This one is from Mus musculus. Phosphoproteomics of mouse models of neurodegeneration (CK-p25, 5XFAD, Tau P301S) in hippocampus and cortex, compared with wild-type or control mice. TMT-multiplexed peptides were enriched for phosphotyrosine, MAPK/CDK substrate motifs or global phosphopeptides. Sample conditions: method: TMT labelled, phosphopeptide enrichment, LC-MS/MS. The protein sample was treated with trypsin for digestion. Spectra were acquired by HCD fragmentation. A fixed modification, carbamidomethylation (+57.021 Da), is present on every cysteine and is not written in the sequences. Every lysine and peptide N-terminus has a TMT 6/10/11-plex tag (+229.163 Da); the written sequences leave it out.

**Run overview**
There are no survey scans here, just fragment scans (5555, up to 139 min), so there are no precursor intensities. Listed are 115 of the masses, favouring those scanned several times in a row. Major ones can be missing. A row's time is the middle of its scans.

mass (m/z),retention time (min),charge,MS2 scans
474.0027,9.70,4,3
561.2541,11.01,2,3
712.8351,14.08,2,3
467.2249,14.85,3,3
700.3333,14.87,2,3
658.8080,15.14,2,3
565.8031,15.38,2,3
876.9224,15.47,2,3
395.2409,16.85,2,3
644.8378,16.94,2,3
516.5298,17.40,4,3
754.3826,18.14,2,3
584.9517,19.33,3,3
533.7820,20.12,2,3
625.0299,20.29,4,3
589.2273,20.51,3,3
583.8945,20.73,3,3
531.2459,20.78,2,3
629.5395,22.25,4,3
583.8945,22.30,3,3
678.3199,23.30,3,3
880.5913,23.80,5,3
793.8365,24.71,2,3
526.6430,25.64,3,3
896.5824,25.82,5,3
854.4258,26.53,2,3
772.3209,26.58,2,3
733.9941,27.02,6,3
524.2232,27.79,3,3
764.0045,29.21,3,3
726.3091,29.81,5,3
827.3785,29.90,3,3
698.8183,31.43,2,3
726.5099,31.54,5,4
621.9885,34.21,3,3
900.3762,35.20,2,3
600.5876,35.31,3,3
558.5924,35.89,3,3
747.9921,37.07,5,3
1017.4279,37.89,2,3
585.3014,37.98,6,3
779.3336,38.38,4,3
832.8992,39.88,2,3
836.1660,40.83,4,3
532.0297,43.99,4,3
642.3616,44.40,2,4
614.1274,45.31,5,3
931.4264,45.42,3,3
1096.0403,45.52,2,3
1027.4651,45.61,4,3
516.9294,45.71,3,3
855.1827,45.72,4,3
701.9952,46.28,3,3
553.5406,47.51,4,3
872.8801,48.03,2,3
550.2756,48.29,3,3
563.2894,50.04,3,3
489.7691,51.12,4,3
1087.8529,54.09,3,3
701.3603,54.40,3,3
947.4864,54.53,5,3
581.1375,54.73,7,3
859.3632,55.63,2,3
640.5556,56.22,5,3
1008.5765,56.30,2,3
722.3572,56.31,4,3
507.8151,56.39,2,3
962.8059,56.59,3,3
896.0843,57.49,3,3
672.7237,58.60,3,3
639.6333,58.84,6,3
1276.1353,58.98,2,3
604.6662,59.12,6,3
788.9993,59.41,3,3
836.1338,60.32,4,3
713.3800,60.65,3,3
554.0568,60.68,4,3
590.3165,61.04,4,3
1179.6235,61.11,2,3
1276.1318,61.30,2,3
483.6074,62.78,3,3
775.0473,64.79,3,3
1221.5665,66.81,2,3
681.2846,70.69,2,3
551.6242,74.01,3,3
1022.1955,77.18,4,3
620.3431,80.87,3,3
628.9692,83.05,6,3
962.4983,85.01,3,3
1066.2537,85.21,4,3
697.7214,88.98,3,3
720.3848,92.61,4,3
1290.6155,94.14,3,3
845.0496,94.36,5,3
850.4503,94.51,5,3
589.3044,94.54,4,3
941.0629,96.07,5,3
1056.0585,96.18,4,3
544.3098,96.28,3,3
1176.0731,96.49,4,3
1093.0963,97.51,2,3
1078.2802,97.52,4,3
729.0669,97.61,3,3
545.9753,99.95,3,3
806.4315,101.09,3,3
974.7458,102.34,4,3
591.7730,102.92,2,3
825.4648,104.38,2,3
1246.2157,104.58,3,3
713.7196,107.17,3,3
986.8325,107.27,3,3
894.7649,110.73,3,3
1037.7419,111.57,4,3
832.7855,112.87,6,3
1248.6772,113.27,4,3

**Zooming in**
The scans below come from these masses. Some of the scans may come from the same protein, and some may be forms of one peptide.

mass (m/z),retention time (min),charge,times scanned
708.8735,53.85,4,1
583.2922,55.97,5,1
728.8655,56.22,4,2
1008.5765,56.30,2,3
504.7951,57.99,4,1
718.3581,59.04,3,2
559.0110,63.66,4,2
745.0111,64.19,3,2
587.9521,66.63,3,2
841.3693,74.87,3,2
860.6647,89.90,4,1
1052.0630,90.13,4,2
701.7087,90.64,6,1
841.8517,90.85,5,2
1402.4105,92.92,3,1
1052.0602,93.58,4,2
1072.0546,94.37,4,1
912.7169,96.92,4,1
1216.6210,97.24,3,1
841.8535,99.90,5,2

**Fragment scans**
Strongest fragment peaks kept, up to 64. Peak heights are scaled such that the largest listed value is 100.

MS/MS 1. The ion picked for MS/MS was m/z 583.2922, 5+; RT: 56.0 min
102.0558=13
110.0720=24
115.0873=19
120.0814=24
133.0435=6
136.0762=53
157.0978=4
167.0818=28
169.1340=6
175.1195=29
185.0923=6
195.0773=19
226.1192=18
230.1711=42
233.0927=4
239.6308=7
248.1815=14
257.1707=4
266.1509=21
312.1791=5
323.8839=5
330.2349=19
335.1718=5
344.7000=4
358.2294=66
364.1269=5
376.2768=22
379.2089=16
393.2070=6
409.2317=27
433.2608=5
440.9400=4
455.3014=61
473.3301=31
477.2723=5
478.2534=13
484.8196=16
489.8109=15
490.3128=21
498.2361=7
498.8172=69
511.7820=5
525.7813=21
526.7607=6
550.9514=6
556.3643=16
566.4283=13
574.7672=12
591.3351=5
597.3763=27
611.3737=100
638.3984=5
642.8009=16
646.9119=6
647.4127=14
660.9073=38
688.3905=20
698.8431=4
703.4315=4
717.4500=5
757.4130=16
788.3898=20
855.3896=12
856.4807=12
Candidate: QPPKSPQVLY[+79.9663]SPVS[+79.9663]PLS[+79.9663]PHR 0.45 or QPPKSPQVLYS[+79.9663]PVS[+79.9663]PLS[+79.9663]PHR 0.35 or none of these 0.20
The peaks do not settle the modification site.
Peaks accounted for under the best match:
611.3737 → b7++
498.8172 → b5++
358.2294 → b1
455.3014 → b4++
136.0762 → imm Y
230.1711 → tag ion
660.9073 → b8++
175.1195 → y1
167.0818 → int. SP-H2O
409.2317 → y3
110.0720 → imm H
688.3905 → y6-H3PO4
330.2349 → a1
226.1192 → int. PQ
489.8109 → b5-H2O++
478.2534 → y4-H3PO4
855.3896 → y7-H3PO4
239.6308 → y4-H3PO4++
185.0923 → int. SP
717.4500 → b9++
312.1791 → y2
364.1269 → int. PVS[+79.9663]
591.3351 → y5-H3PO4
157.0978 → int. SP-CO
344.7000 → y6-H3PO4++

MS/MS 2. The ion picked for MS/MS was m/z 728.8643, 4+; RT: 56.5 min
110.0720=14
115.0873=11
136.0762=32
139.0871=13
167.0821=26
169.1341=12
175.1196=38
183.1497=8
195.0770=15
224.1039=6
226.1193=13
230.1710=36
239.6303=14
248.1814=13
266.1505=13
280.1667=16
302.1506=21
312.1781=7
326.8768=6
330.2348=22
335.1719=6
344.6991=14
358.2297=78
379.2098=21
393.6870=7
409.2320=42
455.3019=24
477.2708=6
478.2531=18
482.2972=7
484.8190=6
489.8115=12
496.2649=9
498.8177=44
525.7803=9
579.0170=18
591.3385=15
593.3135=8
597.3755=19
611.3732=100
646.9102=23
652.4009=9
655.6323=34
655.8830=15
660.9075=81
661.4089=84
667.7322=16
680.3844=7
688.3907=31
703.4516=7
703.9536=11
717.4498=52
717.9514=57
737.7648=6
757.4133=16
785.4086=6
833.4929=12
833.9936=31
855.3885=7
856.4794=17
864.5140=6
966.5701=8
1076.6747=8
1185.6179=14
Candidate: QPPKSPQVLYS[+79.9663]PVS[+79.9663]PLS[+79.9663]PHR 0.75 or QPPKSPQVLY[+79.9663]SPVS[+79.9663]PLS[+79.9663]PHR 0.20
The peaks do not settle the modification site.
Peaks accounted for under the best match:
611.3732 → b7++
661.4089 → b8++ iso1
660.9075 → b8++
358.2297 → b1
717.9514 → b9++ iso1
717.4498 → b9++
498.8177 → b5++
409.2320 → y3
175.1196 → y1
230.1710 → tag ion
136.0762 → imm Y
688.3907 → y6-H3PO4
455.3019 → b4++
330.2348 → a1
478.2531 → y4-H3PO4
591.3385 → y5-H3PO4
239.6303 → y4-H3PO4++
110.0720 → imm H
344.6991 → y6-H3PO4++
226.1193 → int. PQ
489.8115 → b5-H2O++
833.4929 → b11-H3PO4++
652.4009 → b8-NH3++
312.1781 → y2
855.3885 → y7-H3PO4
393.6870 → y6++
864.5140 → int. PPKSPQ

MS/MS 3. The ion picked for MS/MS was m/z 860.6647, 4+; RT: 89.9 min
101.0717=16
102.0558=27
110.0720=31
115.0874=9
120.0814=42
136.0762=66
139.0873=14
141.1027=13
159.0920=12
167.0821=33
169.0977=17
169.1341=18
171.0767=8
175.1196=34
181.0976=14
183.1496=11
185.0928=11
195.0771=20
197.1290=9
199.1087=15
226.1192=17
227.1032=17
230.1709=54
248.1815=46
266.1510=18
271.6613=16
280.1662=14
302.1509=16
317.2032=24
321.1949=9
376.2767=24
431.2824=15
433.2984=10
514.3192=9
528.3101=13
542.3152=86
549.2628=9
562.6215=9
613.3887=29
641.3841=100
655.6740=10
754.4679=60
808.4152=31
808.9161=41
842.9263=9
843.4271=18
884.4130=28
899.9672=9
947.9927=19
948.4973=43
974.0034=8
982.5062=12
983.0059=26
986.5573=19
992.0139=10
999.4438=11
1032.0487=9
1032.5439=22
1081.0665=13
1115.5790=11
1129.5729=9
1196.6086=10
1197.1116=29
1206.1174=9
Candidate: SPQVLYS[+79.9663]PVS[+79.9663]PLS[+79.9663]PHRLLDTSFASSER 0.90
Peaks accounted for:
641.3841 → b4
542.3152 → b3
136.0762 → imm Y
754.4679 → b5
230.1709 → tag ion
120.0814 → imm F
808.9161 → y14++ iso1
175.1196 → y1
808.4152 → y14++
110.0720 → imm H
613.3887 → a4
884.4130 → y8
102.0558 → imm E
317.2032 → b1
986.5573 → b7-H3PO4
947.9927 → y17-H3PO4++
169.1341 → int. PV-CO
843.4271 → y15-H3PO4++ iso1
226.1192 → int. PQ
101.0717 → imm Q
999.4438 → y9
549.2628 → y5
197.1290 → int. PV
842.9263 → y15-H3PO4++
514.3192 → a3

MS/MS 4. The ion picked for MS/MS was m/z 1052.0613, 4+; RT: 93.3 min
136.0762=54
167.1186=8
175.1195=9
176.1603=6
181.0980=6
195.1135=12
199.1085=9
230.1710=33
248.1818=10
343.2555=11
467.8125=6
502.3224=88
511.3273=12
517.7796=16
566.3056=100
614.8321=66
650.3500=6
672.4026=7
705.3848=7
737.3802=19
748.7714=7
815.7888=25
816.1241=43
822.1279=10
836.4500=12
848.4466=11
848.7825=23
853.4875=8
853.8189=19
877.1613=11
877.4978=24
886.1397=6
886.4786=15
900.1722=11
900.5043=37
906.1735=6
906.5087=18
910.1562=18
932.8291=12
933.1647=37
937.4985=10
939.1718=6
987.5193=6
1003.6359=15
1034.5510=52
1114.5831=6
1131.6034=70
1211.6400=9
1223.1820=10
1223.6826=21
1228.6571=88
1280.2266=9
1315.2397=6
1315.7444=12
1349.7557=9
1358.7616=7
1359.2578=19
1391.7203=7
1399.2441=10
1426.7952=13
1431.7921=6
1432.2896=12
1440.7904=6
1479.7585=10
Candidate: ISKFS[+79.9663]PIEEAKDVESDLASYPPPTVSSSLTSR 0.90 or IS[+79.9663]KFSPIEEAKDVESDLASYPPPTVSSSLTSR 0.05
The peaks do not settle the modification site.
Peaks accounted for under the best match:
566.3056 → y11++
502.3224 → b5-H3PO4++
1228.6571 → y12
1131.6034 → y11
614.8321 → y12++
136.0762 → imm Y
1034.5510 → y10
230.1710 → tag ion
848.7825 → b16+++ iso1
1223.6826 → b16-H3PO4++ iso1
1359.2578 → b19-H3PO4++ iso1
737.3802 → y7
517.7796 → y10++
886.4786 → b17+++ iso1
1003.6359 → b5-H3PO4
195.1135 → int. PP
836.4500 → y8
1315.7444 → b18-H3PO4++ iso1
848.4466 → b16+++
343.2555 → b1
937.4985 → y9
1399.2441 → b19-NH3++
1223.1820 → b16-H3PO4++
175.1195 → y1
1211.6400 → y12-NH3
199.1085 → int. PT
167.1186 → int. PP-CO
1391.7203 → y13
1358.7616 → b19-H3PO4++
1114.5831 → y11-NH3
886.1397 → b17+++
1315.2397 → b18-H3PO4++
650.3500 → y6
181.0980 → int. PT-H2O
1440.7904 → b8
467.8125 → b4++

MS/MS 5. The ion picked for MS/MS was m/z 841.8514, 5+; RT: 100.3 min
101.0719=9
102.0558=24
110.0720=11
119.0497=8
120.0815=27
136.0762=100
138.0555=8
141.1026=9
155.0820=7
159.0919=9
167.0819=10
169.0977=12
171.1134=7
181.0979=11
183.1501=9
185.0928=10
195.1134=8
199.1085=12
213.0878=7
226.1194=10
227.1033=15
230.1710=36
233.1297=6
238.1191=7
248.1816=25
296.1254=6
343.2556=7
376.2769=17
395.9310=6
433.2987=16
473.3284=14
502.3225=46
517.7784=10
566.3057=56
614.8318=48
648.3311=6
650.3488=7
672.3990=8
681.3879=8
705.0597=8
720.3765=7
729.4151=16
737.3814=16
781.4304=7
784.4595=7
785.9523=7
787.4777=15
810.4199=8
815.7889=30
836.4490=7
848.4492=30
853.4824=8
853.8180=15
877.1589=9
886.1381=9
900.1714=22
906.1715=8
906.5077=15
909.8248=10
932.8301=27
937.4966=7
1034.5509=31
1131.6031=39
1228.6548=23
The same neutral mass as scan 4, in a different charge state, but 7 min later. The peaks in common include scan 4's y8, y9, y10, y10++, y11, y11++, y12 and y12++.
Candidate: ISKFS[+79.9663]PIEEAKDVESDLASYPPPTVSSSLTSR 0.75 or IS[+79.9663]KFSPIEEAKDVESDLASYPPPTVSSSLTSR 0.10
The peaks do not settle the modification site.
Peaks accounted for under the best match:
136.0762 → imm Y
566.3057 → y11++
614.8318 → y12++
502.3225 → b5-H3PO4++
1131.6031 → y11
230.1710 → tag ion
1034.5509 → y10
848.4492 → b16+++
120.0815 → imm F
102.0558 → imm E
1228.6548 → y12
737.3814 → y7
199.1085 → int. PT
181.0979 → int. PT-H2O
517.7784 → y10++
909.8248 → b18+++
886.1381 → b17+++
195.1134 → int. PP
705.0597 → b12+++
937.4966 → y9
836.4490 → y8
650.3488 → y6
343.2556 → b1
171.1134 → int. PT-CO

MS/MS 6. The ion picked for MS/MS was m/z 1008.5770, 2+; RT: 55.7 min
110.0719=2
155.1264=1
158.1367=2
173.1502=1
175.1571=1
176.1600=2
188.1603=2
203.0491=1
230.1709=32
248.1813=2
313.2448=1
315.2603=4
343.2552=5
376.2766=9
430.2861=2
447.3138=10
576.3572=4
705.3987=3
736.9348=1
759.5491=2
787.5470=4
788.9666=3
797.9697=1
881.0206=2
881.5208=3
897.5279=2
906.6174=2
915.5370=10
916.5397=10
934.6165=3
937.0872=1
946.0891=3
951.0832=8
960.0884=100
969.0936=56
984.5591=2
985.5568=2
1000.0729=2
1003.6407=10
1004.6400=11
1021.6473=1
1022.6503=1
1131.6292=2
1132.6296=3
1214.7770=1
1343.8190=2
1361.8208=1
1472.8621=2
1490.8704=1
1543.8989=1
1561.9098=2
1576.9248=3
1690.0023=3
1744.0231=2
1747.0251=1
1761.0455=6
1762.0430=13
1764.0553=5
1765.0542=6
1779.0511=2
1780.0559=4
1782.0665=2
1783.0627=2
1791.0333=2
Candidate: ISKFS[+79.9663]PIEEAK 0.99
Peaks accounted for:
230.1709 → tag ion
1004.6400 → b5-H3PO4 iso1
916.5397 → y6 iso1
915.5370 → y6
1003.6407 → b5-H3PO4
447.3138 → y2
376.2766 → y1
343.2552 → b1
576.3572 → y3
787.5470 → b3
315.2603 → a1
705.3987 → y4
1132.6296 → y8-H3PO4 iso1
934.6165 → b4
906.6174 → a4
759.5491 → a3
1131.6292 → y8-H3PO4
985.5568 → y7-H3PO4 iso1
430.2861 → b2
984.5591 → y7-H3PO4
897.5279 → y6-H2O

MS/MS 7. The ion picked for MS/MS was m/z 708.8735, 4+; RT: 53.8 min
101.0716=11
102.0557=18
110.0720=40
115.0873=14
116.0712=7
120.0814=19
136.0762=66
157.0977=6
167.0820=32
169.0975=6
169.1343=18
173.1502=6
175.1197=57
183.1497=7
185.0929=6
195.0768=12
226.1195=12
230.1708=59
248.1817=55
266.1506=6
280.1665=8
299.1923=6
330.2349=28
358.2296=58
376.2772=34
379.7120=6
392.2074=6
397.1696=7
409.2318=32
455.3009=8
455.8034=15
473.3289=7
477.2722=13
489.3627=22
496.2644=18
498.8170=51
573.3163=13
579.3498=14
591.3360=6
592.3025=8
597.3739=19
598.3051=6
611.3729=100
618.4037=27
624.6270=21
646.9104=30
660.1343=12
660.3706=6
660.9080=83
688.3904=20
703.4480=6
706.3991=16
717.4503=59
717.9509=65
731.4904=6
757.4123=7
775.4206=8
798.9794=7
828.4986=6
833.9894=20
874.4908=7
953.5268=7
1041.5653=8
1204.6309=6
Candidate: QPPKSPQVLY[+79.9663]SPVS[+79.9663]PLSPHR 0.55 or QPPKSPQVLYS[+79.9663]PVS[+79.9663]PLSPHR 0.40
The peaks do not settle the modification site.
Peaks accounted for under the best match:
611.3729 → b7++
660.9080 → b8++
136.0762 → imm Y
717.9509 → b9++ iso1
717.4503 → b9++
230.1708 → tag ion
358.2296 → b1
175.1197 → y1
498.8170 → b5++
110.0720 → imm H
167.0820 → int. SP-H2O
409.2318 → y3
330.2349 → a1
688.3904 → y6-H2O
496.2644 → y4
706.3991 → y6
226.1195 → int. PQ
101.0716 → imm Q
775.4206 → y7-H3PO4
455.3009 → b4++
874.4908 → y8-H3PO4
185.0929 → int. SP
392.2074 → y3-NH3
591.3360 → y5-H2O
157.0977 → int. SP-CO

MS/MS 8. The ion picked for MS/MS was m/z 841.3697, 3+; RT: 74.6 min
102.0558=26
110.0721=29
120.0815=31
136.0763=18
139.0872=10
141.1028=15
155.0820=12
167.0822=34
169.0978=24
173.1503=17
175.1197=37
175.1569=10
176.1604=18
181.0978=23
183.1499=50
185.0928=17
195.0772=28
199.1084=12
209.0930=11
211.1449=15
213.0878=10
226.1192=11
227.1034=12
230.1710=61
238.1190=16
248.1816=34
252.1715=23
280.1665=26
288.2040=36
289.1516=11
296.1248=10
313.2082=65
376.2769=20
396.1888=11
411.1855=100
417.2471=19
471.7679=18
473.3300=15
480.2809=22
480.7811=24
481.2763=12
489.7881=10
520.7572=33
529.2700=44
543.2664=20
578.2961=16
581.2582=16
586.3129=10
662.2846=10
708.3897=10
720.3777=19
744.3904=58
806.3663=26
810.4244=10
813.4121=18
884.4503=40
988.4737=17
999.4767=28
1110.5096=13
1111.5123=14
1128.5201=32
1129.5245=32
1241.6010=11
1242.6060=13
Candidate: T[+79.9663]PPSNLS[+79.9663]PIEDAS[+79.9663]PTEELR 0.98
Peaks accounted for:
411.1855 → b1
230.1710 → tag ion
744.3904 → y6
884.4503 → y8-H3PO4
175.1197 → y1
288.2040 → y2
1128.5201 → y10-H3PO4
1129.5245 → y10-H3PO4 iso1
999.4767 → y9-H3PO4
806.3663 → b5
102.0558 → imm E
417.2471 → y3
813.4121 → y7-H3PO4
988.4737 → b7-H3PO4
1242.6060 → y11-H3PO4 iso1
1241.6010 → y11-H3PO4
396.1888 → int. PPSN
708.3897 → b5-H3PO4

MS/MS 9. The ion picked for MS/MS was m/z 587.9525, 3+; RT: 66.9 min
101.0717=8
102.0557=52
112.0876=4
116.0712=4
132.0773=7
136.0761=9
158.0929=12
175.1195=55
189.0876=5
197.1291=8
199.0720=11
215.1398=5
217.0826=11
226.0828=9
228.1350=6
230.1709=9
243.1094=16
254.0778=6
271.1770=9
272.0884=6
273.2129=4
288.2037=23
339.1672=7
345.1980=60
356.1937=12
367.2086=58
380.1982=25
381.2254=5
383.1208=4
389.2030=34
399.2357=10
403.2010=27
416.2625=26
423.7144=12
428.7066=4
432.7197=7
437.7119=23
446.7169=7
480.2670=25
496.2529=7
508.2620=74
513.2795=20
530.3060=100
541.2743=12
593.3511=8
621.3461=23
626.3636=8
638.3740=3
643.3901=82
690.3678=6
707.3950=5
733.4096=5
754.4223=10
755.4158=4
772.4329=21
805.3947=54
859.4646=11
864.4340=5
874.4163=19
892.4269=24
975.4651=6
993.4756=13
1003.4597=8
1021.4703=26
Candidate: DYLS[+79.9663]DSELNQLR 0.99
Peaks accounted for:
530.3060 → y4
643.3901 → y5
508.2620 → b2
345.1980 → b1
175.1195 → y1
805.3947 → b5-H3PO4
102.0557 → imm E
1021.4703 → b7-H3PO4
416.2625 → y3
480.2670 → a2
892.4269 → b6-H3PO4
621.3461 → b3
288.2037 → y2
772.4329 → y6
513.2795 → y4-NH3
243.1094 → int. NQ
356.1937 → int. LNQ
158.0929 → y1-NH3
859.4646 → y7
199.0720 → int. SE-H2O
217.0826 → int. SE
399.2357 → y3-NH3
754.4223 → y6-H2O
271.1770 → y2-NH3
136.0761 → imm Y
230.1709 → tag ion
101.0717 → imm Q
626.3636 → y5-NH3
593.3511 → a3
690.3678 → b4-H3PO4
228.1350 → int. LN
189.0876 → int. SE-CO
112.0876 → imm R-NH3

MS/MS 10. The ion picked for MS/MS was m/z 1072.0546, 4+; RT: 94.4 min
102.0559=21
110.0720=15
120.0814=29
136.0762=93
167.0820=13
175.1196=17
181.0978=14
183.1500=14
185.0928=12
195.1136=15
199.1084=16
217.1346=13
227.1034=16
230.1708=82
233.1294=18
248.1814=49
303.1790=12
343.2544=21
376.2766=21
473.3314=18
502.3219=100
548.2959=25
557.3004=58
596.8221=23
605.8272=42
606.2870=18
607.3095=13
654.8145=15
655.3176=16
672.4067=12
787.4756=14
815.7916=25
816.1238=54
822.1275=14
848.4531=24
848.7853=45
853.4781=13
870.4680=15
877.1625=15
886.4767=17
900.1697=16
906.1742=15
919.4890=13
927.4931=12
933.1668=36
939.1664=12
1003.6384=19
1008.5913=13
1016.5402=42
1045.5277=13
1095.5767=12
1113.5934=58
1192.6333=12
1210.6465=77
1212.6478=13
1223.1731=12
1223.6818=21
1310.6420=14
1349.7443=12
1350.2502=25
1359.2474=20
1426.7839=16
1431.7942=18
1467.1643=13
Candidate: ISKFS[+79.9663]PIEEAKDVESDLASYPPPTVS[+79.9663]SSLTSR 0.20 or ISKFS[+79.9663]PIEEAKDVESDLASYPPPTVSS[+79.9663]SLTSR 0.15 or ISKFS[+79.9663]PIEEAKDVESDLASYPPPTVSSSLTS[+79.9663]R 0.15 or ISKFS[+79.9663]PIEEAKDVESDLASYPPPTVSSS[+79.9663]LTSR 0.10 or none of these 0.40
The peaks do not settle the modification site.
Peaks accounted for under the best match:
502.3219 → b5-H3PO4++
136.0762 → imm Y
230.1708 → tag ion
1210.6465 → y12-H3PO4
557.3004 → y11-H3PO4++
1113.5934 → y11-H3PO4
848.7853 → b16+++ iso1
605.8272 → y12-H3PO4++
1016.5402 → y10-H3PO4
120.0814 → imm F
848.4531 → b16+++
343.2544 → b1
1223.6818 → b16-H3PO4++ iso1
102.0559 → imm E
1003.6384 → b5-H3PO4
606.2870 → y11++
175.1196 → y1
199.1084 → int. PT
655.3176 → y12++ iso1
654.8145 → y12++
195.1136 → int. PP
181.0978 → int. PT-H2O
919.4890 → y9-H3PO4
1223.1731 → b16-H3PO4++

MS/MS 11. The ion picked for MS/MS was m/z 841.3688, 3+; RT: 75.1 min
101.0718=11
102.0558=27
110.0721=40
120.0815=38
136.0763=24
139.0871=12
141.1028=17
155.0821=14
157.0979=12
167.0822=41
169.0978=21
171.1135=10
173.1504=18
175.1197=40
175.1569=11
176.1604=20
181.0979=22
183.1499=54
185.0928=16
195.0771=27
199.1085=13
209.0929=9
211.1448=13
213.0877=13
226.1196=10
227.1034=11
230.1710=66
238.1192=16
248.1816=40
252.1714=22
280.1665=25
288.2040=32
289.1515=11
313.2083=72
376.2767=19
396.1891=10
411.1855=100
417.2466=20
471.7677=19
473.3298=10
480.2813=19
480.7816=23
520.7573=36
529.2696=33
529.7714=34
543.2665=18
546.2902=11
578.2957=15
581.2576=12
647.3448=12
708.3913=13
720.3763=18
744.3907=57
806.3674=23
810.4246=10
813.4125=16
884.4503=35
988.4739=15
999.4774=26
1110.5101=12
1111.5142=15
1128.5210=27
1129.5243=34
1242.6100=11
The same precursor as scan 8. The peaks in common include that scan's b1, b5, y1, y2, y3 and y6.
Candidate: T[+79.9663]PPSNLS[+79.9663]PIEDAS[+79.9663]PTEELR 0.98
Peaks accounted for:
411.1855 → b1
230.1710 → tag ion
744.3907 → y6
175.1197 → y1
884.4503 → y8-H3PO4
1129.5243 → y10-H3PO4 iso1
288.2040 → y2
1128.5210 → y10-H3PO4
102.0558 → imm E
999.4774 → y9-H3PO4
806.3674 → b5
417.2466 → y3
813.4125 → y7-H3PO4
988.4739 → b7-H3PO4
708.3913 → b5-H3PO4
546.2902 → y4
396.1891 → int. PPSN

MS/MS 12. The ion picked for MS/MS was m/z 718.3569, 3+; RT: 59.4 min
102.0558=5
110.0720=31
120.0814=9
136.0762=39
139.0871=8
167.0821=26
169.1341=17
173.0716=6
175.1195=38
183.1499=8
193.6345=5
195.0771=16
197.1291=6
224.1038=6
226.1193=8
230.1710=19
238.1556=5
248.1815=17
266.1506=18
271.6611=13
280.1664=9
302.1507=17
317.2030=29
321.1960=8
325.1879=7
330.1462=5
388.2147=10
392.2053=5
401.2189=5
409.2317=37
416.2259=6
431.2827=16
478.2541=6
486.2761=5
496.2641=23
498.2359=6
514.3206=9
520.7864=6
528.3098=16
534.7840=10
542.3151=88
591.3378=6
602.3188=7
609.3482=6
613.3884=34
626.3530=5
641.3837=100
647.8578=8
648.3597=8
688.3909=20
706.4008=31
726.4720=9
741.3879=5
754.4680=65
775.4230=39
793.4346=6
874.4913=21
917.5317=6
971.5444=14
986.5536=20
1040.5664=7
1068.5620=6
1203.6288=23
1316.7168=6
Compared with scan 3, this peptide measures about 1286.58 Da lighter. Recurring here: that scan's b1, b3, b4, b5 and y1.
Candidate: SPQVLYS[+79.9663]PVS[+79.9663]PLSPHR 0.98
Peaks accounted for:
641.3837 → b4
542.3151 → b3
754.4680 → b5
136.0762 → imm Y
775.4230 → y7-H3PO4
175.1195 → y1
409.2317 → y3
613.3884 → a4
110.0720 → imm H
706.4008 → y6
317.2030 → b1
496.2641 → y4
874.4913 → y8-H3PO4
986.5536 → b7-H3PO4
688.3909 → y6-H2O
230.1710 → tag ion
169.1341 → int. PV-CO
971.5444 → y9-H3PO4
388.2147 → y7-H3PO4++
726.4720 → a5
514.3206 → a3
226.1193 → int. PQ
325.1879 → int. PQV
591.3378 → y5-H2O
478.2541 → y4-H2O
197.1291 → int. PV
609.3482 → y5
917.5317 → b6
392.2053 → y3-NH3
486.2761 → y9-H3PO4++

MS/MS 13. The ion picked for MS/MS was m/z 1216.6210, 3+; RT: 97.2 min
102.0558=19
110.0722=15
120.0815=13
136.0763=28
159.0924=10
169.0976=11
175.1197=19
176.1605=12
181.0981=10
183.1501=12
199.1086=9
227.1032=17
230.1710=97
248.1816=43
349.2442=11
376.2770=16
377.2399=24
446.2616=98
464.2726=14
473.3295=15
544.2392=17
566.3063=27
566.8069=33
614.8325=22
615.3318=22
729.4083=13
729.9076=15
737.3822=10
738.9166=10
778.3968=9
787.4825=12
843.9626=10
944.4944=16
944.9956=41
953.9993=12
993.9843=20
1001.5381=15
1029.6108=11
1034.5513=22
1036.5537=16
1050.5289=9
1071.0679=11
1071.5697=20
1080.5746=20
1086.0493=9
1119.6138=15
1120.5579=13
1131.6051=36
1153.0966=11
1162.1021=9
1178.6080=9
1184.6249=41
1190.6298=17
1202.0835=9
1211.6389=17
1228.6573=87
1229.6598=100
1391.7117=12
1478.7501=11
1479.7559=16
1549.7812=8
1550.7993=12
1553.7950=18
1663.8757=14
Against scan 4, this peptide measures about 557.37 Da lighter. The peaks in common include scan 4's y1, y7, y10, y11, y11++, y12, y12++ and y13.
Candidate: FS[+79.9663]PIEEAKDVESDLASYPPPTVSSSLTSR 0.90
Peaks accounted for:
1229.6598 → y12 iso1
446.2616 → b2-H3PO4
230.1710 → tag ion
1228.6573 → y12
1131.6051 → y11
566.8069 → y11++ iso1
136.0763 → imm Y
566.3063 → y11++
377.2399 → b1
615.3318 → y12++ iso1
1034.5513 → y10
614.8325 → y12++
175.1197 → y1
102.0558 → imm E
544.2392 → b2
1211.6389 → y12-NH3
1479.7559 → y14 iso1
944.4944 → b13-H3PO4++
1036.5537 → b15-H3PO4++
729.9076 → b9-H3PO4++ iso1
120.0815 → imm F
729.4083 → b9-H3PO4++
1391.7117 → y13
1478.7501 → y14
349.2442 → a1
737.3822 → y7
778.3968 → b9++
1202.0835 → b17-NH3++
1549.7812 → y15

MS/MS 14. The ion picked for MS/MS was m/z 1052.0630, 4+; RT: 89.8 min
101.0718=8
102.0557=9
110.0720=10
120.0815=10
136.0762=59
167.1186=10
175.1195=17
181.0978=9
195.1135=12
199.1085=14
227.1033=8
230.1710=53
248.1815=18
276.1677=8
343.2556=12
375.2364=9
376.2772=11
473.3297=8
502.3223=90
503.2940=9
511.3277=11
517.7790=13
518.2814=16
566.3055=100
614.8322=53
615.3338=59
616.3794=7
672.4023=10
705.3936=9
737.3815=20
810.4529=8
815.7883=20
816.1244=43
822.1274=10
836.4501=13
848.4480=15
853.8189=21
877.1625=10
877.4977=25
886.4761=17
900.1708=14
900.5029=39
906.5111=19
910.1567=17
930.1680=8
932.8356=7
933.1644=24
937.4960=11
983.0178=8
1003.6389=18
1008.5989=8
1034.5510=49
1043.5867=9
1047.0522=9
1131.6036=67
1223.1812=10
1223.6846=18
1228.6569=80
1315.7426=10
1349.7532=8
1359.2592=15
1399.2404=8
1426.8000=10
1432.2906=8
Same precursor as scan 4, but 3 min earlier. Recurring here: scan 4's y8, y9, y10, y10++, y11, y11++, y12 and y12++.
Candidate: ISKFS[+79.9663]PIEEAKDVESDLASYPPPTVSSSLTSR 0.75 or IS[+79.9663]KFSPIEEAKDVESDLASYPPPTVSSSLTSR 0.15
The peaks do not settle the modification site.
Peaks accounted for under the best match:
566.3055 → y11++
502.3223 → b5-H3PO4++
1228.6569 → y12
1131.6036 → y11
136.0762 → imm Y
615.3338 → y12++ iso1
614.8322 → y12++
230.1710 → tag ion
1034.5510 → y10
737.3815 → y7
1223.6846 → b16-H3PO4++ iso1
1003.6389 → b5-H3PO4
175.1195 → y1
518.2814 → y10++ iso1
848.4480 → b16+++
199.1085 → int. PT
517.7790 → y10++
836.4501 → y8
343.2556 → b1
195.1135 → int. PP
937.4960 → y9
1223.1812 → b16-H3PO4++
120.0815 → imm F
167.1186 → int. PP-CO
181.0978 → int. PT-H2O
102.0557 → imm E
1399.2404 → b19-NH3++

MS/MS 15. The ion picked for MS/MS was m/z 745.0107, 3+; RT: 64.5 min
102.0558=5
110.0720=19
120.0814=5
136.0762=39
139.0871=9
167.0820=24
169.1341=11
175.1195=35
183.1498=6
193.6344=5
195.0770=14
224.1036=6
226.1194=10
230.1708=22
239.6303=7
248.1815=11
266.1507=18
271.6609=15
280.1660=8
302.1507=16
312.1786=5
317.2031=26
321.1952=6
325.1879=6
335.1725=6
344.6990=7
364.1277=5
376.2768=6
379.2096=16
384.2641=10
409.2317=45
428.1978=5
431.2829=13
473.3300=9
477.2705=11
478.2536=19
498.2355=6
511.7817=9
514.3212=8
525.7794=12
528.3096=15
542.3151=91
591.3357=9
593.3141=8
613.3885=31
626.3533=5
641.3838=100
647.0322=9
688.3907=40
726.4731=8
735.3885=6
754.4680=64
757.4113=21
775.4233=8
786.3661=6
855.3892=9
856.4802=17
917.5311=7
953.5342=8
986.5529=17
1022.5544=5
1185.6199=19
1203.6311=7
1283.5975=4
Compared with scan 12, this peptide measures about 79.96 Da heavier. The peaks in common include scan 12's b1, b3, b4, b5, b6, y1 and y3. Moved by the same mass: scan 12's y6 to 786.3661.
Candidate: SPQVLYS[+79.9663]PVS[+79.9663]PLS[+79.9663]PHR 0.95
Peaks accounted for:
641.3838 → b4
542.3151 → b3
754.4680 → b5
409.2317 → y3
688.3907 → y6-H3PO4
136.0762 → imm Y
175.1195 → y1
613.3885 → a4
317.2031 → b1
230.1708 → tag ion
110.0720 → imm H
478.2536 → y4-H3PO4
986.5529 → b7-H3PO4
226.1194 → int. PQ
591.3357 → y5-H3PO4
855.3892 → y7-H3PO4
726.4731 → a5
514.3212 → a3
344.6990 → y6-H3PO4++
239.6303 → y4-H3PO4++
917.5311 → b6
325.1879 → int. PQV
786.3661 → y6
364.1277 → int. S[+79.9663]PV
428.1978 → y7-H3PO4++
312.1786 → y2

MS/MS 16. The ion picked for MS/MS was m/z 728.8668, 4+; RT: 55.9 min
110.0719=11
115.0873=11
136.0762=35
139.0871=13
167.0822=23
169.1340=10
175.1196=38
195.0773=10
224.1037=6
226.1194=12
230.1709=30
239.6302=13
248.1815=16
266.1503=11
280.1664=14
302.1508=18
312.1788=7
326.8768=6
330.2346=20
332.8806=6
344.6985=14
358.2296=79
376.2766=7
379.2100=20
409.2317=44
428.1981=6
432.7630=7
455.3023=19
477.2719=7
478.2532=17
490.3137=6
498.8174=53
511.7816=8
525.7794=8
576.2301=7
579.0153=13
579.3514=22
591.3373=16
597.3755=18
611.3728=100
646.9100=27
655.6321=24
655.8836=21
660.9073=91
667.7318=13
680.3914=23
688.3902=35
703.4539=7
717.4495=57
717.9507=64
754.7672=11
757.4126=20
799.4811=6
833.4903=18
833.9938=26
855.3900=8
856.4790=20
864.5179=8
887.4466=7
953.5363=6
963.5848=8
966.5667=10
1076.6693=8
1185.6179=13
Compared with scan 15, the neutral mass is about 679.43 Da heavier. Shared peaks include scan 15's y1, y2 and y3.
Candidate: QPPKSPQVLYS[+79.9663]PVS[+79.9663]PLS[+79.9663]PHR 0.75 or QPPKSPQVLY[+79.9663]SPVS[+79.9663]PLS[+79.9663]PHR 0.20
The peaks do not settle the modification site.
Peaks accounted for under the best match:
611.3728 → b7++
660.9073 → b8++
358.2296 → b1
717.9507 → b9++ iso1
717.4495 → b9++
498.8174 → b5++
409.2317 → y3
175.1196 → y1
688.3902 → y6-H3PO4
136.0762 → imm Y
230.1709 → tag ion
833.9938 → b11-H3PO4++ iso1
330.2346 → a1
455.3023 → b4++
833.4903 → b11-H3PO4++
478.2532 → y4-H3PO4
591.3373 → y5-H3PO4
344.6985 → y6-H3PO4++
239.6302 → y4-H3PO4++
226.1194 → int. PQ
110.0719 → imm H
855.3900 → y7-H3PO4
864.5179 → int. PPKSPQ
576.2301 → y4
312.1788 → y2
428.1981 → y7-H3PO4++

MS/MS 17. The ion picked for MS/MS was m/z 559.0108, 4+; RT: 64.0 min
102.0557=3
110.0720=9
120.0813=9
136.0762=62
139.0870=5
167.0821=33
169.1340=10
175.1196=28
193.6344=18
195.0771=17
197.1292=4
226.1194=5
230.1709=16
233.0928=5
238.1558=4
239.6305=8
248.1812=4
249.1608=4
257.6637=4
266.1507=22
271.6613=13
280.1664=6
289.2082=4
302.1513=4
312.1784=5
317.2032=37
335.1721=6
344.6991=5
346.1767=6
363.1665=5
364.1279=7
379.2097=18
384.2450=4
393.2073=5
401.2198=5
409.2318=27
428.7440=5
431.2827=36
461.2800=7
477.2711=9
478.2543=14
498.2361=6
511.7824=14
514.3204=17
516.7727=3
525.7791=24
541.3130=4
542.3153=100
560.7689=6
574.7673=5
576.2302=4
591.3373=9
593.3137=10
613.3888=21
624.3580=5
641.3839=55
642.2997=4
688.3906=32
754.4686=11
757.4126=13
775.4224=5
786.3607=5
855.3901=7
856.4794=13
The same neutral mass as scan 15, in a different charge state. Recurring here: scan 15's b1, b3, b4, b5, y1, y2, y3 and y6.
Candidate: SPQVLYS[+79.9663]PVS[+79.9663]PLS[+79.9663]PHR 0.60 or SPQVLY[+79.9663]S[+79.9663]PVSPLS[+79.9663]PHR 0.25 or SPQVLY[+79.9663]SPVS[+79.9663]PLS[+79.9663]PHR 0.15
The peaks do not settle the modification site.
Peaks accounted for under the best match:
542.3153 → b3
136.0762 → imm Y
641.3839 → b4
317.2032 → b1
688.3906 → y6-H3PO4
175.1196 → y1
409.2318 → y3
613.3888 → a4
514.3204 → a3
230.1709 → tag ion
478.2543 → y4-H3PO4
754.4686 → b5
169.1340 → int. PV-CO
110.0720 → imm H
591.3373 → y5-H3PO4
239.6305 → y4-H3PO4++
855.3901 → y7-H3PO4
364.1279 → int. S[+79.9663]PV
226.1194 → int. PQ
344.6991 → y6-H3PO4++
624.3580 → b4-NH3
312.1784 → y2
786.3607 → y6
576.2302 → y4
197.1292 → int. PV
289.2082 → a1

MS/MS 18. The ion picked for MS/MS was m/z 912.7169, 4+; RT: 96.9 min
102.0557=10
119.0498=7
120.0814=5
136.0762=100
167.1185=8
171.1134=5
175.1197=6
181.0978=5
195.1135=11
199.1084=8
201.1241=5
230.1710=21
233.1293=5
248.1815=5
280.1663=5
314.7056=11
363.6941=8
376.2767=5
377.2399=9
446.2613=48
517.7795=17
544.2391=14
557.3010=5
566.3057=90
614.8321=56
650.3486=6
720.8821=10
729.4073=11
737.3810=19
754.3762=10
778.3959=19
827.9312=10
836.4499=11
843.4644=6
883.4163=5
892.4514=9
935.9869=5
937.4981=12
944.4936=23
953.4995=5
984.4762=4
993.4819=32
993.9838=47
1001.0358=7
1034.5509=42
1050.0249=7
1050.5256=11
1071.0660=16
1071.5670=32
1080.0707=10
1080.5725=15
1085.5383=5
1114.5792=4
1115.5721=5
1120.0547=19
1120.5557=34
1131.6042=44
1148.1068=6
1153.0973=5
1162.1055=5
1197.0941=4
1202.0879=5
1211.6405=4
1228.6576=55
Same neutral mass as scan 13, in a different charge state and at about the same time. Shared peaks include scan 13's b9++, y1, y7, y10, y11, y11++, y12 and y12++.
Candidate: FS[+79.9663]PIEEAKDVESDLASYPPPTVSSSLTSR 0.99
Peaks accounted for:
136.0762 → imm Y
566.3057 → y11++
614.8321 → y12++
1228.6576 → y12
446.2613 → b2-H3PO4
993.9838 → b13++ iso1
1131.6042 → y11
1034.5509 → y10
1120.5557 → b16-NH3++
993.4819 → b13++
944.4936 → b13-H3PO4++
230.1710 → tag ion
778.3959 → b9++
1120.0547 → b16-H2O++
737.3810 → y7
517.7795 → y10++
1080.5725 → b16-H3PO4++ iso1
544.2391 → b2
937.4981 → y9
836.4499 → y8
729.4073 → b9-H3PO4++
195.1135 → int. PP
1050.5256 → b14++ iso1
1080.0707 → b16-H3PO4++
754.3762 → b4
827.9312 → b10++
720.8821 → b8++
102.0557 → imm E
377.2399 → b1
892.4514 → b11++
199.1084 → int. PT
167.1185 → int. PP-CO
1001.0358 → b14-H3PO4++
1050.0249 → b14++
843.4644 → b11-H3PO4++
175.1197 → y1
650.3486 → y6
557.3010 → y11-H2O++
1085.5383 → b15++
883.4163 → b5
181.0978 → int. PT-H2O
171.1134 → int. PT-CO
120.0814 → imm F
1202.0879 → b17-NH3++
201.1241 → int. TV
1114.5792 → y11-NH3
1211.6405 → y12-NH3
984.4762 → b13-H2O++

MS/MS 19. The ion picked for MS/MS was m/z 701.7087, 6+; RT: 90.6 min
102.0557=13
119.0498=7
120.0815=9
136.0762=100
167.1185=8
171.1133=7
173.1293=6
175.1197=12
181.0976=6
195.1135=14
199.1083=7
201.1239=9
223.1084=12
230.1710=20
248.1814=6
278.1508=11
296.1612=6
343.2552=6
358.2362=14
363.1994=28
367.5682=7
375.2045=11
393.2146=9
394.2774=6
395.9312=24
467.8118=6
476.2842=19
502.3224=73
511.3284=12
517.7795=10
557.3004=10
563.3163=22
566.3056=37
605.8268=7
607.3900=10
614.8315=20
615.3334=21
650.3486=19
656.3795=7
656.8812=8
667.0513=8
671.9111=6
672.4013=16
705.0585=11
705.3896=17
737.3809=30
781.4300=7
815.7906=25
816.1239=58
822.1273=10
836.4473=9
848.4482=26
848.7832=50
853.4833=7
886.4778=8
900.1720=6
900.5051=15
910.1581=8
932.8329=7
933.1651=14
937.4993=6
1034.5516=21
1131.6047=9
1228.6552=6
The same neutral mass as scan 4, in a different charge state, but 3 min earlier. Shared peaks include scan 4's y8, y9, y10, y10++, y11, y11++, y12 and y12++.
Candidate: ISKFS[+79.9663]PIEEAKDVESDLASYPPPTVSSSLTSR 0.98
Peaks accounted for:
136.0762 → imm Y
502.3224 → b5-H3PO4++
848.7832 → b16+++ iso1
566.3056 → y11++
737.3809 → y7
363.1994 → y3
848.4482 → b16+++
563.3163 → y5
1034.5516 → y10
615.3334 → y12++ iso1
230.1710 → tag ion
614.8315 → y12++
476.2842 → y4
650.3486 → y6
705.3896 → b12+++ iso1
195.1135 → int. PP
102.0557 → imm E
175.1197 → y1
705.0585 → b12+++
278.1508 → int. PPT-H2O
517.7795 → y10++
607.3900 → b7-H3PO4++
557.3004 → y11-H2O++
1131.6047 → y11
120.0815 → imm F
836.4473 → y8
393.2146 → int. PPPT
201.1239 → int. TV
167.1185 → int. PP-CO
656.8812 → b7++ iso1
199.1083 → int. PT
171.1133 → int. PT-CO
656.3795 → b7++
605.8268 → y12-H2O++
937.4993 → y9
394.2774 → b3++
671.9111 → b8-H3PO4++
173.1293 → int. TV-CO
296.1612 → int. PPT
343.2552 → b1
1228.6552 → y12
181.0976 → int. PT-H2O
467.8118 → b4++

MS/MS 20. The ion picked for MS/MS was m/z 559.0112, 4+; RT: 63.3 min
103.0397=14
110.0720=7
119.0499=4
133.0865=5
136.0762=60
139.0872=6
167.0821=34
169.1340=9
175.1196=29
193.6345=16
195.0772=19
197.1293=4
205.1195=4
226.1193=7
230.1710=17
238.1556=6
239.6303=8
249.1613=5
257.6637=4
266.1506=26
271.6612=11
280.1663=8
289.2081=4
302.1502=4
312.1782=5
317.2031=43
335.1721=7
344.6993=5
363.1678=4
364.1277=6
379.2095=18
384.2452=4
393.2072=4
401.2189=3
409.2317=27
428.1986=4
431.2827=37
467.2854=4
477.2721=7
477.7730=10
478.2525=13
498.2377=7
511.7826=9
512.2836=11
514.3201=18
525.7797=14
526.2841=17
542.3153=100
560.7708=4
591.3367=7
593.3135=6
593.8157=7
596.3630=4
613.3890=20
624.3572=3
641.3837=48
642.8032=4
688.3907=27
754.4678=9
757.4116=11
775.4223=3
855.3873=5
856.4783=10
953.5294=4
Same neutral mass as scan 15, in a different charge state. Recurring here: that scan's b1, b3, b4, b5, y1, y2 and y3.
Candidate: SPQVLYS[+79.9663]PVS[+79.9663]PLS[+79.9663]PHR 0.80 or SPQVLY[+79.9663]SPVS[+79.9663]PLS[+79.9663]PHR 0.20
The peaks do not settle the modification site.
Peaks accounted for under the best match:
542.3153 → b3
136.0762 → imm Y
641.3837 → b4
317.2031 → b1
175.1196 → y1
688.3907 → y6-H3PO4
409.2317 → y3
613.3890 → a4
514.3201 → a3
230.1710 → tag ion
478.2525 → y4-H3PO4
169.1340 → int. PV-CO
754.4678 → b5
239.6303 → y4-H3PO4++
226.1193 → int. PQ
110.0720 → imm H
591.3367 → y5-H3PO4
364.1277 → int. S[+79.9663]PV
855.3873 → y7-H3PO4
344.6993 → y6-H3PO4++
312.1782 → y2
428.1986 → y7-H3PO4++
205.1195 → y3++
289.2081 → a1
197.1293 → int. PV
624.3572 → b4-NH3

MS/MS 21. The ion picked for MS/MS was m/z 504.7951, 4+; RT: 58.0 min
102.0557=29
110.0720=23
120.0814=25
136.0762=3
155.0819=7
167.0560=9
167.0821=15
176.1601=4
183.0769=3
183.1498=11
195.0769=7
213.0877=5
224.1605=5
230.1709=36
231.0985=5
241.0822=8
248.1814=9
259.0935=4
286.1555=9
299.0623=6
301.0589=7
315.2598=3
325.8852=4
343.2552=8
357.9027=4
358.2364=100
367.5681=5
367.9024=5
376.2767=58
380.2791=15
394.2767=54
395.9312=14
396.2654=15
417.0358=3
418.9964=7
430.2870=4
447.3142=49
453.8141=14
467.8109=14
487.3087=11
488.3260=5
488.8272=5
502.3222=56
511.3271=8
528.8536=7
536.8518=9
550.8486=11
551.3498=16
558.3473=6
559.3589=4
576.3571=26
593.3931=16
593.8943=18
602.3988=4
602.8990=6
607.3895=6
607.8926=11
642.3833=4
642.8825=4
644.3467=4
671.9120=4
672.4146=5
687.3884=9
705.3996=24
Same neutral mass as scan 6, in a different charge state, but 2 min later. The peaks in common include that scan's b1, b2, y1, y2, y3 and y4.
Candidate: ISKFS[+79.9663]PIEEAK 0.99
Peaks accounted for:
376.2767 → y1
502.3222 → b5-H3PO4++
394.2767 → b3++
447.3142 → y2
230.1709 → tag ion
102.0557 → imm E
576.3571 → y3
120.0814 → imm F
705.3996 → y4
467.8109 → b4++
550.8486 → b6-H3PO4++
687.3884 → y4-H2O
241.0822 → int. EE-H2O
343.2552 → b1
558.3473 → y3-H2O
607.3895 → b7-H3PO4++
231.0985 → int. EE-CO
224.1605 → y2++
672.4146 → b8-H3PO4++ iso1
259.0935 → int. EE
671.9120 → b8-H3PO4++
430.2870 → b2
315.2598 → a1

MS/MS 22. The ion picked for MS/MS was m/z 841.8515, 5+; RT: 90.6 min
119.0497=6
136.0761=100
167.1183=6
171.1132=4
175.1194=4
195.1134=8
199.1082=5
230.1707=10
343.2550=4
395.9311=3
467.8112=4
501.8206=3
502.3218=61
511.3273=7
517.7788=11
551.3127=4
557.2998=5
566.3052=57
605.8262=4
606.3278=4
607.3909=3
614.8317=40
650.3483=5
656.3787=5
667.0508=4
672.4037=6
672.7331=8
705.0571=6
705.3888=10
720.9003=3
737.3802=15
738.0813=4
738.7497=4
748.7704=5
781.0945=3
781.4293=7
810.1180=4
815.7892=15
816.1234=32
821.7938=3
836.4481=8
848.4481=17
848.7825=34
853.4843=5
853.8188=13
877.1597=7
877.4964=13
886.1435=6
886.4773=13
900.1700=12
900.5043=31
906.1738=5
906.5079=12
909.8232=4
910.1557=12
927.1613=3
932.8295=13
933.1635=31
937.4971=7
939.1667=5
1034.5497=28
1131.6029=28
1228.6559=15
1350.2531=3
The same neutral mass as scan 4, in a different charge state, but 3 min earlier. Recurring here: scan 4's y8, y9, y10, y10++, y11, y11++, y12 and y12++.
Candidate: ISKFS[+79.9663]PIEEAKDVESDLASYPPPTVSSSLTSR 0.95
Peaks accounted for:
136.0761 → imm Y
502.3218 → b5-H3PO4++
566.3052 → y11++
614.8317 → y12++
848.7825 → b16+++ iso1
1034.5497 → y10
1131.6029 → y11
848.4481 → b16+++
1228.6559 → y12
737.3802 → y7
886.4773 → b17+++ iso1
910.1557 → b18+++ iso1
517.7788 → y10++
230.1707 → tag ion
705.3888 → b12+++ iso1
836.4481 → y8
195.1134 → int. PP
937.4971 → y9
781.4293 → b14+++ iso1
167.1183 → int. PP-CO
705.0571 → b12+++
886.1435 → b17+++
656.3787 → b7++
557.2998 → y11-H2O++
650.3483 → y6
199.1082 → int. PT
343.2550 → b1
551.3127 → b5++
467.8112 → b4++
909.8232 → b18+++
171.1132 → int. PT-CO
175.1194 → y1
738.0813 → b13+++
606.3278 → y12-H2O++ iso1
605.8262 → y12-H2O++
781.0945 → b14+++
720.9003 → b8++
607.3909 → b7-H3PO4++

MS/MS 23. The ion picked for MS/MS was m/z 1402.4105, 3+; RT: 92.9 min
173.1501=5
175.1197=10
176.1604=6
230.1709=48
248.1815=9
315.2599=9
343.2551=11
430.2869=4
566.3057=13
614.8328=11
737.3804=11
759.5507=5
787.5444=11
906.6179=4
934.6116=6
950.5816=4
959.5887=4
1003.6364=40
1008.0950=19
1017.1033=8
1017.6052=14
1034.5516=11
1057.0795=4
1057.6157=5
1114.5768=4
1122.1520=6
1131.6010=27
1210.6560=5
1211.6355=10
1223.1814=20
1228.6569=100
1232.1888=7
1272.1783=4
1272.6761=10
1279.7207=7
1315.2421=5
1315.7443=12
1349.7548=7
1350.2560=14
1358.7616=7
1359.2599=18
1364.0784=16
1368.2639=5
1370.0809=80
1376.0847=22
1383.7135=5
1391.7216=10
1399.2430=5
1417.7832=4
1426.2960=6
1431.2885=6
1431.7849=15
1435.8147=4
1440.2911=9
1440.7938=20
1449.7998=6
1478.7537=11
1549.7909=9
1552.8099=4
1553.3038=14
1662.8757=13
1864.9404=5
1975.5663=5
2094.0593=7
Same neutral mass as scan 19, at another charge, but 2 min later. Recurring here: scan 19's b1, y1, y7, y10, y11, y11++, y12 and y12++.
Candidate: ISKFS[+79.9663]PIEEAKDVESDLASYPPPTVSSSLTSR 0.99
Peaks accounted for:
1228.6569 → y12
230.1709 → tag ion
1003.6364 → b5-H3PO4
1131.6010 → y11
1440.7938 → b8
1223.1814 → b16-H3PO4++
1008.0950 → b12-H3PO4++
1359.2599 → b19-H3PO4++ iso1
1553.3038 → y27++ iso1
1662.8757 → y16
566.3057 → y11++
1315.7443 → b18-H3PO4++ iso1
787.5444 → b3
1478.7537 → y14
343.2551 → b1
614.8328 → y12++
737.3804 → y7
1034.5516 → y10
175.1197 → y1
1391.7216 → y13
1272.6761 → b16++ iso1
1211.6355 → y12-NH3
1440.2911 → b20-H3PO4++
315.2599 → a1
1549.7909 → y15
1358.7616 → b19-H3PO4++
1279.7207 → b17-H3PO4++
934.6116 → b4
1122.1520 → b14-H3PO4++
1315.2421 → b18-H3PO4++
1399.2430 → b19-NH3++
1864.9404 → y18
759.5507 → a3
1210.6560 → y12-H2O
1552.8099 → y27++
430.2869 → b2
1057.0795 → b12++
1114.5768 → y11-NH3
1272.1783 → b16++
906.6179 → a4
950.5816 → b11-H3PO4++

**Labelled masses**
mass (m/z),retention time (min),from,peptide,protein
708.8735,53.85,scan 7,QPPKSPQVLY[+79.9663]SPVS[+79.9663]PLSPHR (site uncertain),Bsn
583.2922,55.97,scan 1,QPPKSPQVLY[+79.9663]SPVS[+79.9663]PLS[+79.9663]PHR (only a guess),"Bsn, if the peptide is right"
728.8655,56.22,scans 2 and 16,QPPKSPQVLYS[+79.9663]PVS[+79.9663]PLS[+79.9663]PHR (site uncertain),Bsn
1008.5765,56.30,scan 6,ISKFS[+79.9663]PIEEAK,Bsn
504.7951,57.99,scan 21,ISKFS[+79.9663]PIEEAK,Bsn
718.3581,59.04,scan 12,SPQVLYS[+79.9663]PVS[+79.9663]PLSPHR,Bsn
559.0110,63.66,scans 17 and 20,SPQVLYS[+79.9663]PVS[+79.9663]PLS[+79.9663]PHR (site uncertain),Bsn
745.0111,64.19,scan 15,SPQVLYS[+79.9663]PVS[+79.9663]PLS[+79.9663]PHR,Bsn
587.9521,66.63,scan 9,DYLS[+79.9663]DSELNQLR,Bsn
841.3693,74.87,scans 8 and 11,T[+79.9663]PPSNLS[+79.9663]PIEDAS[+79.9663]PTEELR,Bsn (or a close relative)
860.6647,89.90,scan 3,SPQVLYS[+79.9663]PVS[+79.9663]PLS[+79.9663]PHRLLDTSFASSER,Bsn
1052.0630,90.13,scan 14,ISKFS[+79.9663]PIEEAKDVESDLASYPPPTVSSSLTSR (site uncertain),Bsn
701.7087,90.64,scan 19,ISKFS[+79.9663]PIEEAKDVESDLASYPPPTVSSSLTSR,Bsn
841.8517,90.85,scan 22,ISKFS[+79.9663]PIEEAKDVESDLASYPPPTVSSSLTSR,Bsn
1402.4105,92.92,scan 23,ISKFS[+79.9663]PIEEAKDVESDLASYPPPTVSSSLTSR,Bsn
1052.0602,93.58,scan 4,ISKFS[+79.9663]PIEEAKDVESDLASYPPPTVSSSLTSR (site uncertain),Bsn
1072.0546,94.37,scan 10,ISKFS[+79.9663]PIEEAKDVESDLASYPPPTVS[+79.9663]SSLTSR (only a guess),"Bsn, if the peptide is right"
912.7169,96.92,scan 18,FS[+79.9663]PIEEAKDVESDLASYPPPTVSSSLTSR,Bsn
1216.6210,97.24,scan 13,FS[+79.9663]PIEEAKDVESDLASYPPPTVSSSLTSR,Bsn
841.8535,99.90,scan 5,ISKFS[+79.9663]PIEEAKDVESDLASYPPPTVSSSLTSR (site uncertain),Bsn

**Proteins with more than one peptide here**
- Scans 2, 3, 4, 5, 6, 7, 8, 9, 11, 12, 13, 14, 15, 16, 17, 18, 19, 20, 21, 22 and 23: 8 peptides of Protein bassoon (Bsn, O88737). These scans cover residues 1102-1120, 2795-2825, 3019-3030 and 3378-3409 of its 3942 residues. 1 of the peptides could also come from a close relative. Scans 1 and 10 may belong here too.